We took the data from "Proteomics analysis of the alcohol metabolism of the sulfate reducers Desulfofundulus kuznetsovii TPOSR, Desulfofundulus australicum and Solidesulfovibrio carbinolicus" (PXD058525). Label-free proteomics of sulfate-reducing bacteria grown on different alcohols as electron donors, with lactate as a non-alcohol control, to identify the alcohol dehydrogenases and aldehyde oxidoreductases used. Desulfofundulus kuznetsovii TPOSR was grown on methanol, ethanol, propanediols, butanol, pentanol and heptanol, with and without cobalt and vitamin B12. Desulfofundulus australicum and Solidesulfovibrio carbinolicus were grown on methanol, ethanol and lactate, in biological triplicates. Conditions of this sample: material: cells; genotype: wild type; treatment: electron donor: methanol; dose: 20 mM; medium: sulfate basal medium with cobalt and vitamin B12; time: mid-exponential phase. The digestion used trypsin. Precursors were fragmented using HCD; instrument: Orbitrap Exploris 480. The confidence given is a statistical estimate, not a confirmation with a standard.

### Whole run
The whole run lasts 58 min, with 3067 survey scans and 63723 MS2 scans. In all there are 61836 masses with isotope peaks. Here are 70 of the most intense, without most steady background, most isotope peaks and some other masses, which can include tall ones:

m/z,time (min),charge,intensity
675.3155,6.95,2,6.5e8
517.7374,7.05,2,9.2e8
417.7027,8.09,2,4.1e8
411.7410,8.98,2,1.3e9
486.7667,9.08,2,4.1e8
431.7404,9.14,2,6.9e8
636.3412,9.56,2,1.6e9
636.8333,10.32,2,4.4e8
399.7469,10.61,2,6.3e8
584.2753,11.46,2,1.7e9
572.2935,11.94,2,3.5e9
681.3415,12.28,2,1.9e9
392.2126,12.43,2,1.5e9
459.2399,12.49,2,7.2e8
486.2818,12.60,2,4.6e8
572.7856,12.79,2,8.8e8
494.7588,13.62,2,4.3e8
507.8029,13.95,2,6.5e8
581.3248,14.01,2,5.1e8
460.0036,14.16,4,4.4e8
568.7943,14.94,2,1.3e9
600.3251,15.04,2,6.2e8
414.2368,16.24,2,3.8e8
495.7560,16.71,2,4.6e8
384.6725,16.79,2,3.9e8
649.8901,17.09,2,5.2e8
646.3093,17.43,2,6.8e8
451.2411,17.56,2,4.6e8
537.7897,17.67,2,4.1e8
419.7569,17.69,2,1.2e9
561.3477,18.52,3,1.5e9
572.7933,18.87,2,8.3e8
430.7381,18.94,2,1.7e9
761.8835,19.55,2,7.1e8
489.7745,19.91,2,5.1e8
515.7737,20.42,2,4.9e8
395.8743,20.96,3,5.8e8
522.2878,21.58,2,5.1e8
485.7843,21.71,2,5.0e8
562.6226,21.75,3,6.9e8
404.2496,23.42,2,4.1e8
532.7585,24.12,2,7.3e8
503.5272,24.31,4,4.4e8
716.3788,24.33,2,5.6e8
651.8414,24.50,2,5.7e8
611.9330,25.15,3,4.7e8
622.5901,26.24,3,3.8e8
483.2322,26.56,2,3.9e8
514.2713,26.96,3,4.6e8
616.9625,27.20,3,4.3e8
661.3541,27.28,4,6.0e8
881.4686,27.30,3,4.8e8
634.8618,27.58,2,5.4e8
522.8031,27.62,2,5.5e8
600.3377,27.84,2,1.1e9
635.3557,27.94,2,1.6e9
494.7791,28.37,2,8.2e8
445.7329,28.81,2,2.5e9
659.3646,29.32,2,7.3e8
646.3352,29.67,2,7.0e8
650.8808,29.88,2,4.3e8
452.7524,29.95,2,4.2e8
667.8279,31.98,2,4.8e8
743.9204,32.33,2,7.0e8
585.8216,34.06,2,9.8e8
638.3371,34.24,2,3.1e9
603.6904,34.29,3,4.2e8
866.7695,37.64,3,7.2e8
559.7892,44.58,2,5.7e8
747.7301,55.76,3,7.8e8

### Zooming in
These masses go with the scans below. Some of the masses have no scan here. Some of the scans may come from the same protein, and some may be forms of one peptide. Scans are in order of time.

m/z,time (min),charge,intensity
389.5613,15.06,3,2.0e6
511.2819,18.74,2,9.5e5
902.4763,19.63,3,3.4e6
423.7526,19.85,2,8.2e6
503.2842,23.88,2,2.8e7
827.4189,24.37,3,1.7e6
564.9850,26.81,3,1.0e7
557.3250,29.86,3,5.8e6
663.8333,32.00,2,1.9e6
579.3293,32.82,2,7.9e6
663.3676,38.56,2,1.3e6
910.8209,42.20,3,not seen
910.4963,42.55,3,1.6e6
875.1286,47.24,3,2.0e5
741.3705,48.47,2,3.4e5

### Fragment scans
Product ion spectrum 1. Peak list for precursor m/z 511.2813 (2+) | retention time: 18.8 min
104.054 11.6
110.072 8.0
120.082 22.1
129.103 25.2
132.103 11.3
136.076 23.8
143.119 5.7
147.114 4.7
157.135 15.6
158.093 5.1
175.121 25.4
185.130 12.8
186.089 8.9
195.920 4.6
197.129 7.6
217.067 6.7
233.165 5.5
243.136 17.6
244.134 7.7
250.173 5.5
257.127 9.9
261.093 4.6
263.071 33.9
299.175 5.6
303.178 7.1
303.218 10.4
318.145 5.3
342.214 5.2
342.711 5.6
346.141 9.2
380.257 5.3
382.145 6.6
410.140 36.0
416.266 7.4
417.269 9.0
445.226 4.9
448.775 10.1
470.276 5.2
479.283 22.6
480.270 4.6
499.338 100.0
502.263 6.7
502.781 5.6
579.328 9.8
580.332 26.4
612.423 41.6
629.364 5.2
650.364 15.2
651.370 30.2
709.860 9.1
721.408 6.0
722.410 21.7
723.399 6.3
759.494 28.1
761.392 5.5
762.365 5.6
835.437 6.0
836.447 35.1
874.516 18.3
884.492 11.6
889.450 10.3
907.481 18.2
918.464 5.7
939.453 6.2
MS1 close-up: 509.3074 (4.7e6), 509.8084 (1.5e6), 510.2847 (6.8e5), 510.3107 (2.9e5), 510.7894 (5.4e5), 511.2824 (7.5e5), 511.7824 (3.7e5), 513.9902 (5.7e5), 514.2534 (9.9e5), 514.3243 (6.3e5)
Putative peptide: M(ox)DFLPVKR - confident
Source protein: IMP cyclohydrolase (C3Y92_19350, A0A4P6HUU4, Solidesulfovibrio carbinolicus)
Annotated peaks: 175.12 y1 | 303.22 y2 | 499.34 y4 | 250.17 y4++ | 612.42 y5 | 759.49 y6 | 874.52 y7 | 263.07 b2 | 410.14 b3 | 158.09 y1-NH3 | 346.14 b3-CH4SO | 382.15 a3 | 479.28 precursor-CH4SO++ | 104.05 immonium M | 120.08 immonium F

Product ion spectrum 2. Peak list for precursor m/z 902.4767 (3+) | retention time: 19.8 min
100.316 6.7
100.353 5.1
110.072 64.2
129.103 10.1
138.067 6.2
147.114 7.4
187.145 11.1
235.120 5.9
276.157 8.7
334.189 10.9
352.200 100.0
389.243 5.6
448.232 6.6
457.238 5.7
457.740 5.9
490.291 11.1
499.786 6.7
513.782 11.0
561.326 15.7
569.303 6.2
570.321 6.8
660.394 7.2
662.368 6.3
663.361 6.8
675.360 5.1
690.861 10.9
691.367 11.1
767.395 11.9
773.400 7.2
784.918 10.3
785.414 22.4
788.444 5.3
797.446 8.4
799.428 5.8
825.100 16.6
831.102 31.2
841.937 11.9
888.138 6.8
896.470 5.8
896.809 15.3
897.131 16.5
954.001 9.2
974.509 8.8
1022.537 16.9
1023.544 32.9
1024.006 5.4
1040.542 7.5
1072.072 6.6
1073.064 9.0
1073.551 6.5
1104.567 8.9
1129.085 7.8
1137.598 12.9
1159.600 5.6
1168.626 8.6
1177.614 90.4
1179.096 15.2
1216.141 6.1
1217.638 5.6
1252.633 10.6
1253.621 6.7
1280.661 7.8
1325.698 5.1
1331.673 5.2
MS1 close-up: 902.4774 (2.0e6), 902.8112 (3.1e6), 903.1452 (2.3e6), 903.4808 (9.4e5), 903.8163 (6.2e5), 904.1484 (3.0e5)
Putative peptide: TLHPNVHGGILADKDNPEHVATLEK - confident
Source protein: IMP cyclohydrolase (C3Y92_19350, A0A4P6HUU4, Solidesulfovibrio carbinolicus)
Annotated peaks: 147.11 y1 | 276.16 y2 | 389.24 y3 | 490.29 y4 | 561.33 y5 | 660.39 y6 | 797.45 y7 | 1023.54 y9 | 1137.60 y10 | 569.30 y10++ | 1252.63 y11 | 690.86 y12++ | 954.00 y18++ | 1022.54 y19++ | 1072.07 y20++ | 1129.09 y21++ | 1177.61 y22++ | 785.41 y22+++ | 831.10 y23+++ | 352.20 b3 | 662.37 b6 | 799.43 b7 | 457.24 b9++ | 513.78 b10++ | 570.32 b11++ | 1325.70 b13 | 663.36 b13++ | 784.92 b15++ | 841.94 b16++ | 1073.06 b20++ | 129.10 y1-H2O | 1168.63 y22-H2O++ | 334.19 b3-H2O | 448.23 b9-H2O++ | 187.15 a2 | 896.47 precursor-H2O+++ | 896.81 precursor-NH3+++ | 235.12 int. HP | 110.07 immonium H | 457.74 b9++ iso1 | 691.37 y12++ iso1

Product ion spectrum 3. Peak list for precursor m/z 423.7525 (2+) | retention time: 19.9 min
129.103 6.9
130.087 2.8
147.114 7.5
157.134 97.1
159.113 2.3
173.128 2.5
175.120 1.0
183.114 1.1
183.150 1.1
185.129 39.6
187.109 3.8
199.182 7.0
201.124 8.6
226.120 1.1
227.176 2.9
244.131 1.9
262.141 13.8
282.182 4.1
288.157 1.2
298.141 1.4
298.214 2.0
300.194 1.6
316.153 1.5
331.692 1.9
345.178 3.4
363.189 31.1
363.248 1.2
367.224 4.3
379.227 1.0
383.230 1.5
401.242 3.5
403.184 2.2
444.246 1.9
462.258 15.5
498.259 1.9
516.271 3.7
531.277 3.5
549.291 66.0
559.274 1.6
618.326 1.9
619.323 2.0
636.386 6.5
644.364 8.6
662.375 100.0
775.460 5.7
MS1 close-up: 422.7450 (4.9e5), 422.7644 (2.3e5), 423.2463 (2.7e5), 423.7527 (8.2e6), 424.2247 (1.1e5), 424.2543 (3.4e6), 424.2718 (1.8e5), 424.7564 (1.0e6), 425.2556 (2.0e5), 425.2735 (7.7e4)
Putative peptide: ALLSVTDK - confident
Source protein: IMP cyclohydrolase (C3Y92_19350, A0A4P6HUU4, Solidesulfovibrio carbinolicus)
Annotated peaks: 147.11 y1 | 262.14 y2 | 363.19 y3 | 462.26 y4 | 549.29 y5 | 662.38 y6 | 331.69 y6++ | 775.46 y7 | 185.13 b2 | 298.21 b3 | 129.10 y1-H2O | 130.09 y1-NH3 | 244.13 y2-H2O | 345.18 y3-H2O | 444.25 y4-H2O | 531.28 y5-H2O | 644.36 y6-H2O | 379.23 y7-H2O++ | 157.13 a2 | 159.11 int. SV-CO | 173.13 int. LS-CO | 183.11 int. LS-H2O | 187.11 int. SV | 199.18 int. LL-CO | 201.12 int. LS | 227.18 int. LL | 282.18 int. LSV-H2O | 288.16 int. SVT | 298.14 int. VTD-H2O | 300.19 int. LSV | 316.15 int. VTD | 401.24 int. LSVT | 403.18 int. SVTD

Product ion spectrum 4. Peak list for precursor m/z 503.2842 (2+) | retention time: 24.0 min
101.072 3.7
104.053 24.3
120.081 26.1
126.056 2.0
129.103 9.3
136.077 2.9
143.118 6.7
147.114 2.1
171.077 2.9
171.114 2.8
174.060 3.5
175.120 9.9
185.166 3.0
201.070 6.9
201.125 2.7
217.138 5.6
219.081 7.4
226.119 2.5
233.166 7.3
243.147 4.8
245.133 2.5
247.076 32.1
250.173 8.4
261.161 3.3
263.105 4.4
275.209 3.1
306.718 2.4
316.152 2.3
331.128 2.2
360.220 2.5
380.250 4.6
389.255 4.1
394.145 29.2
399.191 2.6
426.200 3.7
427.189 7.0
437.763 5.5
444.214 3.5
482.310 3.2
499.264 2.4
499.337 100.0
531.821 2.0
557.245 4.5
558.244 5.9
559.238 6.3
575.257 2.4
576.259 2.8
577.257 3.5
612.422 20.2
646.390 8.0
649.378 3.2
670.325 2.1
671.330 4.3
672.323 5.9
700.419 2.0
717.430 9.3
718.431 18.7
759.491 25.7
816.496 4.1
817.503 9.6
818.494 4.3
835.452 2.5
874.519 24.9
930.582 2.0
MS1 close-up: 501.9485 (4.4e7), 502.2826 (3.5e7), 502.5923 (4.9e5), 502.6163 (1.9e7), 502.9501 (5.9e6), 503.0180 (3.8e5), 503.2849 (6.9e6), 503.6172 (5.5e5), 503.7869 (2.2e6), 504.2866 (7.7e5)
Compared with scan 1, the neutral mass is about 15.99 Da lighter. Recurring here: scan 1's y1, y4, y4++, y5, y6 and y7. Shifted by that mass: that scan's b2 to 247.08, b3 to 394.15.
Putative peptide: MDFLPVKR - confident
Source protein: IMP cyclohydrolase (C3Y92_19350, A0A4P6HUU4, Solidesulfovibrio carbinolicus)
Annotated peaks: 175.12 y1 | 499.34 y4 | 250.17 y4++ | 612.42 y5 | 306.72 y5++ | 759.49 y6 | 380.25 y6++ | 874.52 y7 | 437.76 y7++ | 247.08 b2 | 394.15 b3 | 482.31 y4-NH3 | 219.08 a2 | 233.17 int. FL-CO | 261.16 int. FL | 263.11 int. DF | 104.05 immonium M | 120.08 immonium F
Likely co-fragmented peptide: QSDLMIVAGTVNKK, 3+, precursor 501.95. Ions: 147.11 y1 | 275.21 y2 | 331.13 b3 | 389.26 y3 | 444.21 b4 | 575.26 b5 | 646.39 y6 | 717.43 y7 | 816.50 y8

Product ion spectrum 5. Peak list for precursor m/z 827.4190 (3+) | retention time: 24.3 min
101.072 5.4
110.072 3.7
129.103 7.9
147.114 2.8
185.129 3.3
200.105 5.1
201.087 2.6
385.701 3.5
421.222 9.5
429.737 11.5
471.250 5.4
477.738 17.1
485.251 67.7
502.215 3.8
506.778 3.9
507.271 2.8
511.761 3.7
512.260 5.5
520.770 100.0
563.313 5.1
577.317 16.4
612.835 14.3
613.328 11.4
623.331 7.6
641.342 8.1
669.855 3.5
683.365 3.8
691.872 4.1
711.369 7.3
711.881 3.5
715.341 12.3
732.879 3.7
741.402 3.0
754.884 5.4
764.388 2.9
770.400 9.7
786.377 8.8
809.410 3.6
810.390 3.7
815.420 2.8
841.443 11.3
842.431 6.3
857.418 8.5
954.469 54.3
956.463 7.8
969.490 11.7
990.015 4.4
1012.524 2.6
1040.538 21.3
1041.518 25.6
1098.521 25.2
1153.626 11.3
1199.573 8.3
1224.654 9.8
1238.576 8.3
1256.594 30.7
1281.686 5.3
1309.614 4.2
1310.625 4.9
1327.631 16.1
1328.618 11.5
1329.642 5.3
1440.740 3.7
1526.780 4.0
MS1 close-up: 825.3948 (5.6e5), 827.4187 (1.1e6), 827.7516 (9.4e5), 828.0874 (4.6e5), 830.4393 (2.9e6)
Putative peptide: RHETVFAQALAGTGSPAAGRPDAEA - confident
Source protein: Glycosyl transferase (C3Y92_18795, A0A4P6HPF3, Solidesulfovibrio carbinolicus)
Annotated peaks: 502.22 y5 | 715.34 y7 | 786.38 y8 | 857.42 y9 | 954.47 y10 | 477.74 y10++ | 1098.52 y12 | 1199.57 y13 | 1256.59 y14 | 1327.63 y15 | 623.33 b5 | 770.40 b6 | 385.70 b6++ | 841.44 b7 | 421.22 b7++ | 969.49 b8 | 485.25 b8++ | 1040.54 b9 | 520.77 b9++ | 1153.63 b10 | 577.32 b10++ | 1224.65 b11 | 612.84 b11++ | 1281.69 b12 | 641.34 b12++ | 691.87 b13++ | 1526.78 b15 | 990.02 b20++ | 201.09 y2-H2O | 1238.58 y14-H2O | 1309.61 y15-H2O | 511.76 b9-H2O++ | 512.26 b9-NH3++ | 711.37 b14-H2O++ | 754.88 b15-H2O++ | 185.13 int. AL | 200.11 int. AQ | 101.07 immonium Q | 110.07 immonium H | 1310.63 y15-H2O iso1

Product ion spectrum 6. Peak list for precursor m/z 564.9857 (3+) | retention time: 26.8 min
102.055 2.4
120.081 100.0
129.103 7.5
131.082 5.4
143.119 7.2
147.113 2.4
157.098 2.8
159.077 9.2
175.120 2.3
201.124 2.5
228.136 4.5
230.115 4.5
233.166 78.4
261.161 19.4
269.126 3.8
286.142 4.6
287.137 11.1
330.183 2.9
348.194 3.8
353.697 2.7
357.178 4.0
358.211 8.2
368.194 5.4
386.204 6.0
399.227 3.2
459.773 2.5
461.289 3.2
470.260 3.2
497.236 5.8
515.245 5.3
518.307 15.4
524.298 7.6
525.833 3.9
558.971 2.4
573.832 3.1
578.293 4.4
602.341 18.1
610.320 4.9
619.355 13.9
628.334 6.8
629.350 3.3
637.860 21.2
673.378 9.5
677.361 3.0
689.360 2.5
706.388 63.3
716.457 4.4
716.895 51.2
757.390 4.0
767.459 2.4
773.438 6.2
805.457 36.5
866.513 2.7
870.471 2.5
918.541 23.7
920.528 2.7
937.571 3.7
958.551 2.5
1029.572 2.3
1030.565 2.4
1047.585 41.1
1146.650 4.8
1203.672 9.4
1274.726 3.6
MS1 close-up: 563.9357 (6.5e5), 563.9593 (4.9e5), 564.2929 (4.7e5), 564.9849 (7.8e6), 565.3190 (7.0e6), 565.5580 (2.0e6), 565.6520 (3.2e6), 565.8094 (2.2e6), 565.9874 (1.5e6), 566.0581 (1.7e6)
Putative peptide: FLSAAGVELVSTGGTRK - confident
Source protein: IMP cyclohydrolase (C3Y92_19350, A0A4P6HUU4, Solidesulfovibrio carbinolicus)
Annotated peaks: 147.11 y1 | 461.29 y4 | 518.31 y5 | 619.36 y6 | 706.39 y7 | 353.70 y7++ | 805.46 y8 | 918.54 y9 | 459.77 y9++ | 1047.59 y10 | 524.30 y10++ | 1146.65 y11 | 573.83 y11++ | 1203.67 y12 | 602.34 y12++ | 637.86 y13++ | 673.38 y14++ | 716.90 y15++ | 773.44 y16++ | 261.16 b2 | 348.19 b3 | 129.10 y1-H2O | 689.36 y7-NH3 | 1029.57 y10-H2O | 1030.57 y10-NH3 | 629.35 y13-NH3++ | 330.18 b3-H2O | 757.39 b8-H2O | 870.47 b9-H2O | 233.17 a2 | 131.08 int. SA-CO | 157.10 int. GV | 159.08 int. SA | 201.12 int. LS | 228.14 int. AGV | 230.12 int. SAA | 286.14 int. GVE | 287.14 int. SAAG | 357.18 int. AGVE | 399.23 int. GVEL | 102.06 immonium E | 120.08 immonium F

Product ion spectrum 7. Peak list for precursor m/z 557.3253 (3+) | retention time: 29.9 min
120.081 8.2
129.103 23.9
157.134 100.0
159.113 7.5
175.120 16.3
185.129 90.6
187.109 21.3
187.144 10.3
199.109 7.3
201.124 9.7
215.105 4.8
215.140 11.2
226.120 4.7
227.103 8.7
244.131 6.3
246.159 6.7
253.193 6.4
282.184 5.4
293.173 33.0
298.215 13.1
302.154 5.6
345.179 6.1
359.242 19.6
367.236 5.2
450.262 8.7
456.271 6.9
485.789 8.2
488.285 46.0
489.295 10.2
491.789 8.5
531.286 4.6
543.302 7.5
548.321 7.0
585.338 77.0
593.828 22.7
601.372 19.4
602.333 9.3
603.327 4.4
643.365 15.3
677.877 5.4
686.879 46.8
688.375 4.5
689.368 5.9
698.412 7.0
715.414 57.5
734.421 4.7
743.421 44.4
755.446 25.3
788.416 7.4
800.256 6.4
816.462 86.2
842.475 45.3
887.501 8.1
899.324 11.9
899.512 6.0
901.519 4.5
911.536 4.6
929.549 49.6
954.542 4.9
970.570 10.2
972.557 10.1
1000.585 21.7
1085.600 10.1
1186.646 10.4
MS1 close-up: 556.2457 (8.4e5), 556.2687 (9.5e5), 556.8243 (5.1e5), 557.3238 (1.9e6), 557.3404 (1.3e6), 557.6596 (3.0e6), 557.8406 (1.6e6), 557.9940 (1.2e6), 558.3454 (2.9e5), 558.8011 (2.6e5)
Compared with scan 3, this peptide measures about 823.46 Da heavier. The peaks in common include that scan's b2 and b3. Shifted by that mass, divided by the ion's charge: scan 3's y1 to 970.57 (y9 here), y3 to 1186.65 (y11 here), y6++ to 743.42 (y14++ here).
Putative peptide: ALLSVTDKSGLPELAR - confident
Source protein: IMP cyclohydrolase (C3Y92_19350, A0A4P6HUU4, Solidesulfovibrio carbinolicus)
Annotated peaks: 175.12 y1 | 246.16 y2 | 359.24 y3 | 488.29 y4 | 585.34 y5 | 293.17 y5++ | 755.45 y7 | 842.48 y8 | 970.57 y9 | 485.79 y9++ | 543.30 y10++ | 1186.65 y11 | 593.83 y11++ | 643.37 y12++ | 686.88 y13++ | 743.42 y14++ | 185.13 b2 | 298.22 b3 | 677.88 y13-H2O++ | 734.42 y14-H2O++ | 367.24 b4-H2O | 954.54 b10-H2O | 157.13 a2 | 159.11 int. SV-CO | 187.11 int. SV | 199.11 int. PE-CO | 201.12 int. LS | 227.10 int. PE | 244.13 int. DK | 345.18 int. TDK

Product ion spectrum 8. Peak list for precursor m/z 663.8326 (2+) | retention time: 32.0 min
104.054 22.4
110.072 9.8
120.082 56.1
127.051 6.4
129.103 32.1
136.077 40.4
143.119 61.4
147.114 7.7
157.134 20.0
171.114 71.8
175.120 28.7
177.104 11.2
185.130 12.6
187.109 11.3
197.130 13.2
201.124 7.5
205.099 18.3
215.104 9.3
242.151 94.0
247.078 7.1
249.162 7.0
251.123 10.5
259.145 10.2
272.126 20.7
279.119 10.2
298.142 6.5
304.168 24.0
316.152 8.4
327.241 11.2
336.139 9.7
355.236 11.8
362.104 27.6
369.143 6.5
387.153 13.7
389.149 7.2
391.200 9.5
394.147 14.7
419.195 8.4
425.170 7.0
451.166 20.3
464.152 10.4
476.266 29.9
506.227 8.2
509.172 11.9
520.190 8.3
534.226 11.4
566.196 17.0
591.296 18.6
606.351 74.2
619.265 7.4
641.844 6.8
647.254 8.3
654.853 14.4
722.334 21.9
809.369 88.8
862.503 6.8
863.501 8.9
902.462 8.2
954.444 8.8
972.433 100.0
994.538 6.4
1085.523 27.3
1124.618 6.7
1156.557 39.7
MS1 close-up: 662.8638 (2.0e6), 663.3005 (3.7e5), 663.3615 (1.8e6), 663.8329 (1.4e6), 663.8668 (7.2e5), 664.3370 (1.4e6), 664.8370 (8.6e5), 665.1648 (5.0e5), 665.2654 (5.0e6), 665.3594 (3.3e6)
Putative peptide: AVALYSMDAMVR - confident
Source protein: Glycosyl transferase (C3Y92_18795, A0A4P6HPF3, Solidesulfovibrio carbinolicus)
Annotated peaks: 175.12 y1 | 476.27 y4 | 591.30 y5 | 722.33 y6 | 809.37 y7 | 972.43 y8 | 1085.52 y9 | 1156.56 y10 | 171.11 b2 | 242.15 b3 | 355.24 b4 | 143.12 a2 | 327.24 a4 | 157.13 int. AL-CO | 185.13 int. AL | 247.08 int. MD | 104.05 immonium M | 136.08 immonium Y

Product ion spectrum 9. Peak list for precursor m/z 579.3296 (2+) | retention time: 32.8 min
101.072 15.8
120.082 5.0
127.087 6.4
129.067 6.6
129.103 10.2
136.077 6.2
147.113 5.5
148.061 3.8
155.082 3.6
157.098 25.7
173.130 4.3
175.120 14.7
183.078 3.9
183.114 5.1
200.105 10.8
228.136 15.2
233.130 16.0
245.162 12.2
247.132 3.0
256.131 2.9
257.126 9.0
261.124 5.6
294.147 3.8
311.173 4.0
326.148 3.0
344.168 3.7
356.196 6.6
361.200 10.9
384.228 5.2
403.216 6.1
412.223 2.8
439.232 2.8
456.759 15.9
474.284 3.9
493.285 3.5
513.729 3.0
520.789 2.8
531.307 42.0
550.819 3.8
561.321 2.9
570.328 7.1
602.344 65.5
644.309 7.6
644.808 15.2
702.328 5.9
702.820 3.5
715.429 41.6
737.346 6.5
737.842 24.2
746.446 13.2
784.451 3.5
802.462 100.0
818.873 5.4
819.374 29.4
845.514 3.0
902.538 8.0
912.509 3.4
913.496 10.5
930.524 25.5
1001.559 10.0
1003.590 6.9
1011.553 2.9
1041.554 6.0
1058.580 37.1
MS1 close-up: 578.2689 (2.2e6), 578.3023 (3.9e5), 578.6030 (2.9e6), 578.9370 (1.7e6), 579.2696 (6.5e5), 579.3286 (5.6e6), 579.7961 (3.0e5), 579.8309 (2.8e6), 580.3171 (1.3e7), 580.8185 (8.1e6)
Putative peptide: VGAQSLAGLWR - confident
Source protein: Glycosyl transferase (C3Y92_18795, A0A4P6HPF3, Solidesulfovibrio carbinolicus)
Annotated peaks: 175.12 y1 | 361.20 y2 | 474.28 y3 | 531.31 y4 | 602.34 y5 | 715.43 y6 | 802.46 y7 | 930.52 y8 | 1001.56 y9 | 1058.58 y10 | 157.10 b2 | 228.14 b3 | 356.20 b4 | 784.45 y7-H2O | 912.51 y8-H2O | 913.50 y8-NH3 | 456.76 y8-H2O++ | 1041.55 y10-NH3 | 520.79 y10-H2O++ | 129.10 a2 | 570.33 precursor-H2O++ | 129.07 int. GA | 200.11 int. AQ | 257.13 int. GAQ | 101.07 immonium Q

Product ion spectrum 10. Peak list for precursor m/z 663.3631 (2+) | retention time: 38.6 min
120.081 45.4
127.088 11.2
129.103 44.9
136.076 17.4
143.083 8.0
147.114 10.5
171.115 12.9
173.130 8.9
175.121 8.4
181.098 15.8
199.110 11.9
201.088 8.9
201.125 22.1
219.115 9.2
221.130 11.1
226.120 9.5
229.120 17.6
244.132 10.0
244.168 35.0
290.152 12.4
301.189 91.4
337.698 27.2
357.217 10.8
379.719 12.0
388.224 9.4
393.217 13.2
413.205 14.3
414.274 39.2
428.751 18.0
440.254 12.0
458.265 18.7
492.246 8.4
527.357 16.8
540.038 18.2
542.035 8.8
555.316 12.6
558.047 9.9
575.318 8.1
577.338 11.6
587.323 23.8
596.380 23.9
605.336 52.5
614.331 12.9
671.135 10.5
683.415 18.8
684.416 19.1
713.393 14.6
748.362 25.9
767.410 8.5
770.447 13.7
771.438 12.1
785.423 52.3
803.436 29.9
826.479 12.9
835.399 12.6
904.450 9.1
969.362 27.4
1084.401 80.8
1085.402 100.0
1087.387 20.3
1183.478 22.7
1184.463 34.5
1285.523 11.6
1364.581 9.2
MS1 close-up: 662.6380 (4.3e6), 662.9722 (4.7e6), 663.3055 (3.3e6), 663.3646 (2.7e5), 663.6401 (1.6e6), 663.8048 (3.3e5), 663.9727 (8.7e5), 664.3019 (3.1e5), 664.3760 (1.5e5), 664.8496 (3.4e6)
Putative peptide: AELWLVGDGPLR - fairly confident
Source protein: Glycosyl transferase (C3Y92_18795, A0A4P6HPF3, Solidesulfovibrio carbinolicus)
Annotated peaks: 175.12 y1 | 614.33 y6 | 713.39 y7 | 826.48 y8 | 201.09 b2

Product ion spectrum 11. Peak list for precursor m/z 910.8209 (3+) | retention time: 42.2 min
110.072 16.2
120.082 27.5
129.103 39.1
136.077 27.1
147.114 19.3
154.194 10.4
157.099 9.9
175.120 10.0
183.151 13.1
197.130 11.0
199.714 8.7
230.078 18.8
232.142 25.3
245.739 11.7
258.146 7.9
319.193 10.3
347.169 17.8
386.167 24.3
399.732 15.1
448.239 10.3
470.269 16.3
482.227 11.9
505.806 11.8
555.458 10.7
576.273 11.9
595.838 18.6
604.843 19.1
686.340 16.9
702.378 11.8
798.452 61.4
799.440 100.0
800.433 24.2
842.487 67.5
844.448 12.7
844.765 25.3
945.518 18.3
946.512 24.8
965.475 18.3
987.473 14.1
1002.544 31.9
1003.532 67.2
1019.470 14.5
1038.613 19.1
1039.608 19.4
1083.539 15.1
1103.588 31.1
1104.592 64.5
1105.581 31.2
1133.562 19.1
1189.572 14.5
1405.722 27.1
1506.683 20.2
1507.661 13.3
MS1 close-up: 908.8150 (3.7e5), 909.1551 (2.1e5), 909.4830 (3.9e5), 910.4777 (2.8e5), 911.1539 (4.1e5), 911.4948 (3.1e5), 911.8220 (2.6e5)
Putative peptide: KMLVEAGLPVTSVSDVTGFPEILN(deam)GR - fairly confident
Source protein: IMP cyclohydrolase (C3Y92_19350, A0A4P6HUU4, Solidesulfovibrio carbinolicus)
Annotated peaks: 175.12 y1 | 232.14 y2 | 347.17 y3 | 702.38 y6 | 799.44 y7 | 946.51 y8 | 1003.53 y9 | 1104.59 y10 | 1405.72 y13 | 842.49 b8 | 470.27 b9++ | 1038.61 b10 | 604.84 b12-H2O++ | 258.15 int. VTG | 120.08 immonium F | 1039.61 b10 iso1

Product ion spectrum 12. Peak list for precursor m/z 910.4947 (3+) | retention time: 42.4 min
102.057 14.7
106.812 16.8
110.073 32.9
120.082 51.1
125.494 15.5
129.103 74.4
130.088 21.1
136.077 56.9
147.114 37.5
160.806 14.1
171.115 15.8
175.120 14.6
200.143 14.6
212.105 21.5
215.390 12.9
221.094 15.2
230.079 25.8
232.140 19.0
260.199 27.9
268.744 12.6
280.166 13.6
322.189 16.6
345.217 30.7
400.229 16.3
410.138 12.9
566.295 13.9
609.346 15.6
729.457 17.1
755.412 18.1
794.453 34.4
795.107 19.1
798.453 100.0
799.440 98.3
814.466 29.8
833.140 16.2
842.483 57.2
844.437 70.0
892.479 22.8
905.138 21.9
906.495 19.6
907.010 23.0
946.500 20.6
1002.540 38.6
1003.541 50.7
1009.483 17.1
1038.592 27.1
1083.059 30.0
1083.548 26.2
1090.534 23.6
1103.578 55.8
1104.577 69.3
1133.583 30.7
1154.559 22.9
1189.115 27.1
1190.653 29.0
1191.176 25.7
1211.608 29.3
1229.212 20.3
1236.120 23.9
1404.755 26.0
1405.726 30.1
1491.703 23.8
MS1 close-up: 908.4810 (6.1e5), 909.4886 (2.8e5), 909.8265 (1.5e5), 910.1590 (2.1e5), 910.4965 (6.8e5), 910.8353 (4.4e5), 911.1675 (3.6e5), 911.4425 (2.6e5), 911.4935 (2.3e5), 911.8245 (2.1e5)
Against scan 11, the neutral mass is about 0.98 Da lighter. The peaks in common include scan 11's b8, b10, y1 and y2. Moved by the same mass: scan 11's y7 to 798.45, y9 to 1002.54.
Putative peptide: KMLVEAGLPVTSVSDVTGFPEILNGR - fairly confident
Source protein: IMP cyclohydrolase (C3Y92_19350, A0A4P6HUU4, Solidesulfovibrio carbinolicus)
Annotated peaks: 175.12 y1 | 232.14 y2 | 798.45 y7 | 1002.54 y9 | 1103.58 y10 | 842.48 b8 | 1038.59 b10 | 755.41 b15-H2O++ | 102.06 immonium E | 120.08 immonium F | 1104.58 y10 iso1

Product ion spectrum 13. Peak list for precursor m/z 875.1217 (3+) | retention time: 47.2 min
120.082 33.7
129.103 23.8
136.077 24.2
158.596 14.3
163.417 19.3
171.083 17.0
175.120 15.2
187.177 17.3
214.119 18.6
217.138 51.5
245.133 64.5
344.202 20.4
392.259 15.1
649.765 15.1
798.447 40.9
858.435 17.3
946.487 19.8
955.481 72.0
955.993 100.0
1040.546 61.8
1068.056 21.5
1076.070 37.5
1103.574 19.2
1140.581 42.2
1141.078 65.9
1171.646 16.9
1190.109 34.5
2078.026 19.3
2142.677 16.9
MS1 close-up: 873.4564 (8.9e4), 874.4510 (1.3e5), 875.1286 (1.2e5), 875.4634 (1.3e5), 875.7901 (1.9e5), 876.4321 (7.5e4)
Putative peptide: MLVEAGLPVTSVSDVTGFPEILNGR, carrying a sodium ion in place of a proton (+21.982 Da) at an undetermined site - tentative
Source protein: IMP cyclohydrolase (C3Y92_19350, A0A4P6HUU4, Solidesulfovibrio carbinolicus), if the peptide is right
Annotated peaks: 175.12 y1 | 798.45 y7 | 1103.57 y10 | 955.48 y18++ | 1040.55 y20++ | 1076.07 y21++ | 1140.58 y22++ | 1190.11 y23++ | 245.13 b2 | 344.20 b3 | 946.49 y18-H2O++ | 217.14 a2 | 120.08 immonium F | 1141.08 y22++ iso1

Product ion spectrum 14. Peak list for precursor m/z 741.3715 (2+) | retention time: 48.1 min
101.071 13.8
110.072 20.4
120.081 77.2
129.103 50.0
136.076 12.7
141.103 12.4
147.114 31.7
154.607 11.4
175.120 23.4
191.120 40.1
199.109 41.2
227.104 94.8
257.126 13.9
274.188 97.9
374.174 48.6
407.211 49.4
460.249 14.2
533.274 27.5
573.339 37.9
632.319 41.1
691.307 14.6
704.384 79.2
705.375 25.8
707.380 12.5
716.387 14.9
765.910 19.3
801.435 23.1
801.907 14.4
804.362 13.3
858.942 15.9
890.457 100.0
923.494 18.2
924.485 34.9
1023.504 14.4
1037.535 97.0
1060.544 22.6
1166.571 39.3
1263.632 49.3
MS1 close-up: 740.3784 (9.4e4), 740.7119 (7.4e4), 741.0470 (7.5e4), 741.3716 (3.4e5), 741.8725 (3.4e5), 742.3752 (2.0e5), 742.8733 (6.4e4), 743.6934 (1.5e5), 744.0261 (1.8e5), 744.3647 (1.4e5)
Putative peptide: FAPEFWMLADVR - confident
Source protein: Glycosyl transferase (C3Y92_18795, A0A4P6HPF3, Solidesulfovibrio carbinolicus)
Annotated peaks: 175.12 y1 | 274.19 y2 | 460.25 y4 | 573.34 y5 | 704.38 y6 | 890.46 y7 | 1037.54 y8 | 1166.57 y9 | 1263.63 y10 | 632.32 y10++ | 191.12 a2 | 199.11 int. PE-CO | 227.10 int. PE | 374.17 int. PEF | 120.08 immonium F

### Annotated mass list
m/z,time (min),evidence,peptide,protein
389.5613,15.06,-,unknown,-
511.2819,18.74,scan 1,M(ox)DFLPVKR,IMP cyclohydrolase (A0A4P6HUU4)
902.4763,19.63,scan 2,TLHPNVHGGILADKDNPEHVATLEK,IMP cyclohydrolase (A0A4P6HUU4)
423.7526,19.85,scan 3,ALLSVTDK,IMP cyclohydrolase (A0A4P6HUU4)
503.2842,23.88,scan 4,MDFLPVKR,IMP cyclohydrolase (A0A4P6HUU4)
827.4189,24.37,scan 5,RHETVFAQALAGTGSPAAGRPDAEA,Glycosyl transferase (A0A4P6HPF3)
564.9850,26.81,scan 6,FLSAAGVELVSTGGTRK,IMP cyclohydrolase (A0A4P6HUU4)
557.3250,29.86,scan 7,ALLSVTDKSGLPELAR,IMP cyclohydrolase (A0A4P6HUU4)
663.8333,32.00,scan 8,AVALYSMDAMVR,Glycosyl transferase (A0A4P6HPF3)
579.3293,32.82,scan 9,VGAQSLAGLWR,Glycosyl transferase (A0A4P6HPF3)
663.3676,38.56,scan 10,AELWLVGDGPLR,Glycosyl transferase (A0A4P6HPF3)
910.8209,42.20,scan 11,KMLVEAGLPVTSVSDVTGFPEILN(deam)GR,IMP cyclohydrolase (A0A4P6HUU4)
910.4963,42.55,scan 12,KMLVEAGLPVTSVSDVTGFPEILNGR,IMP cyclohydrolase (A0A4P6HUU4)
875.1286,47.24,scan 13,MLVEAGLPVTSVSDVTGFPEILNGR with a sodium ion in place of a proton (+21.982 Da) (unlocalised) (only a guess),"IMP cyclohydrolase (A0A4P6HUU4), if the peptide is right"
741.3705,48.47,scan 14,FAPEFWMLADVR,Glycosyl transferase (A0A4P6HPF3)

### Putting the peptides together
- Scans 1, 2, 3, 4, 6, 7, 11 and 12: 6 peptides of IMP cyclohydrolase (C3Y92_19350, A0A4P6HUU4, Solidesulfovibrio carbinolicus). These scans cover residues 1-66 and 69-93 of its 197 residues. Scan 13 may belong here too.
- Scans 5, 8, 9, 10 and 14: 5 peptides of Glycosyl transferase (C3Y92_18795, A0A4P6HPF3, Solidesulfovibrio carbinolicus). These scans cover residues 37-48, 70-80, 214-225 and 337-373 of its 373 residues.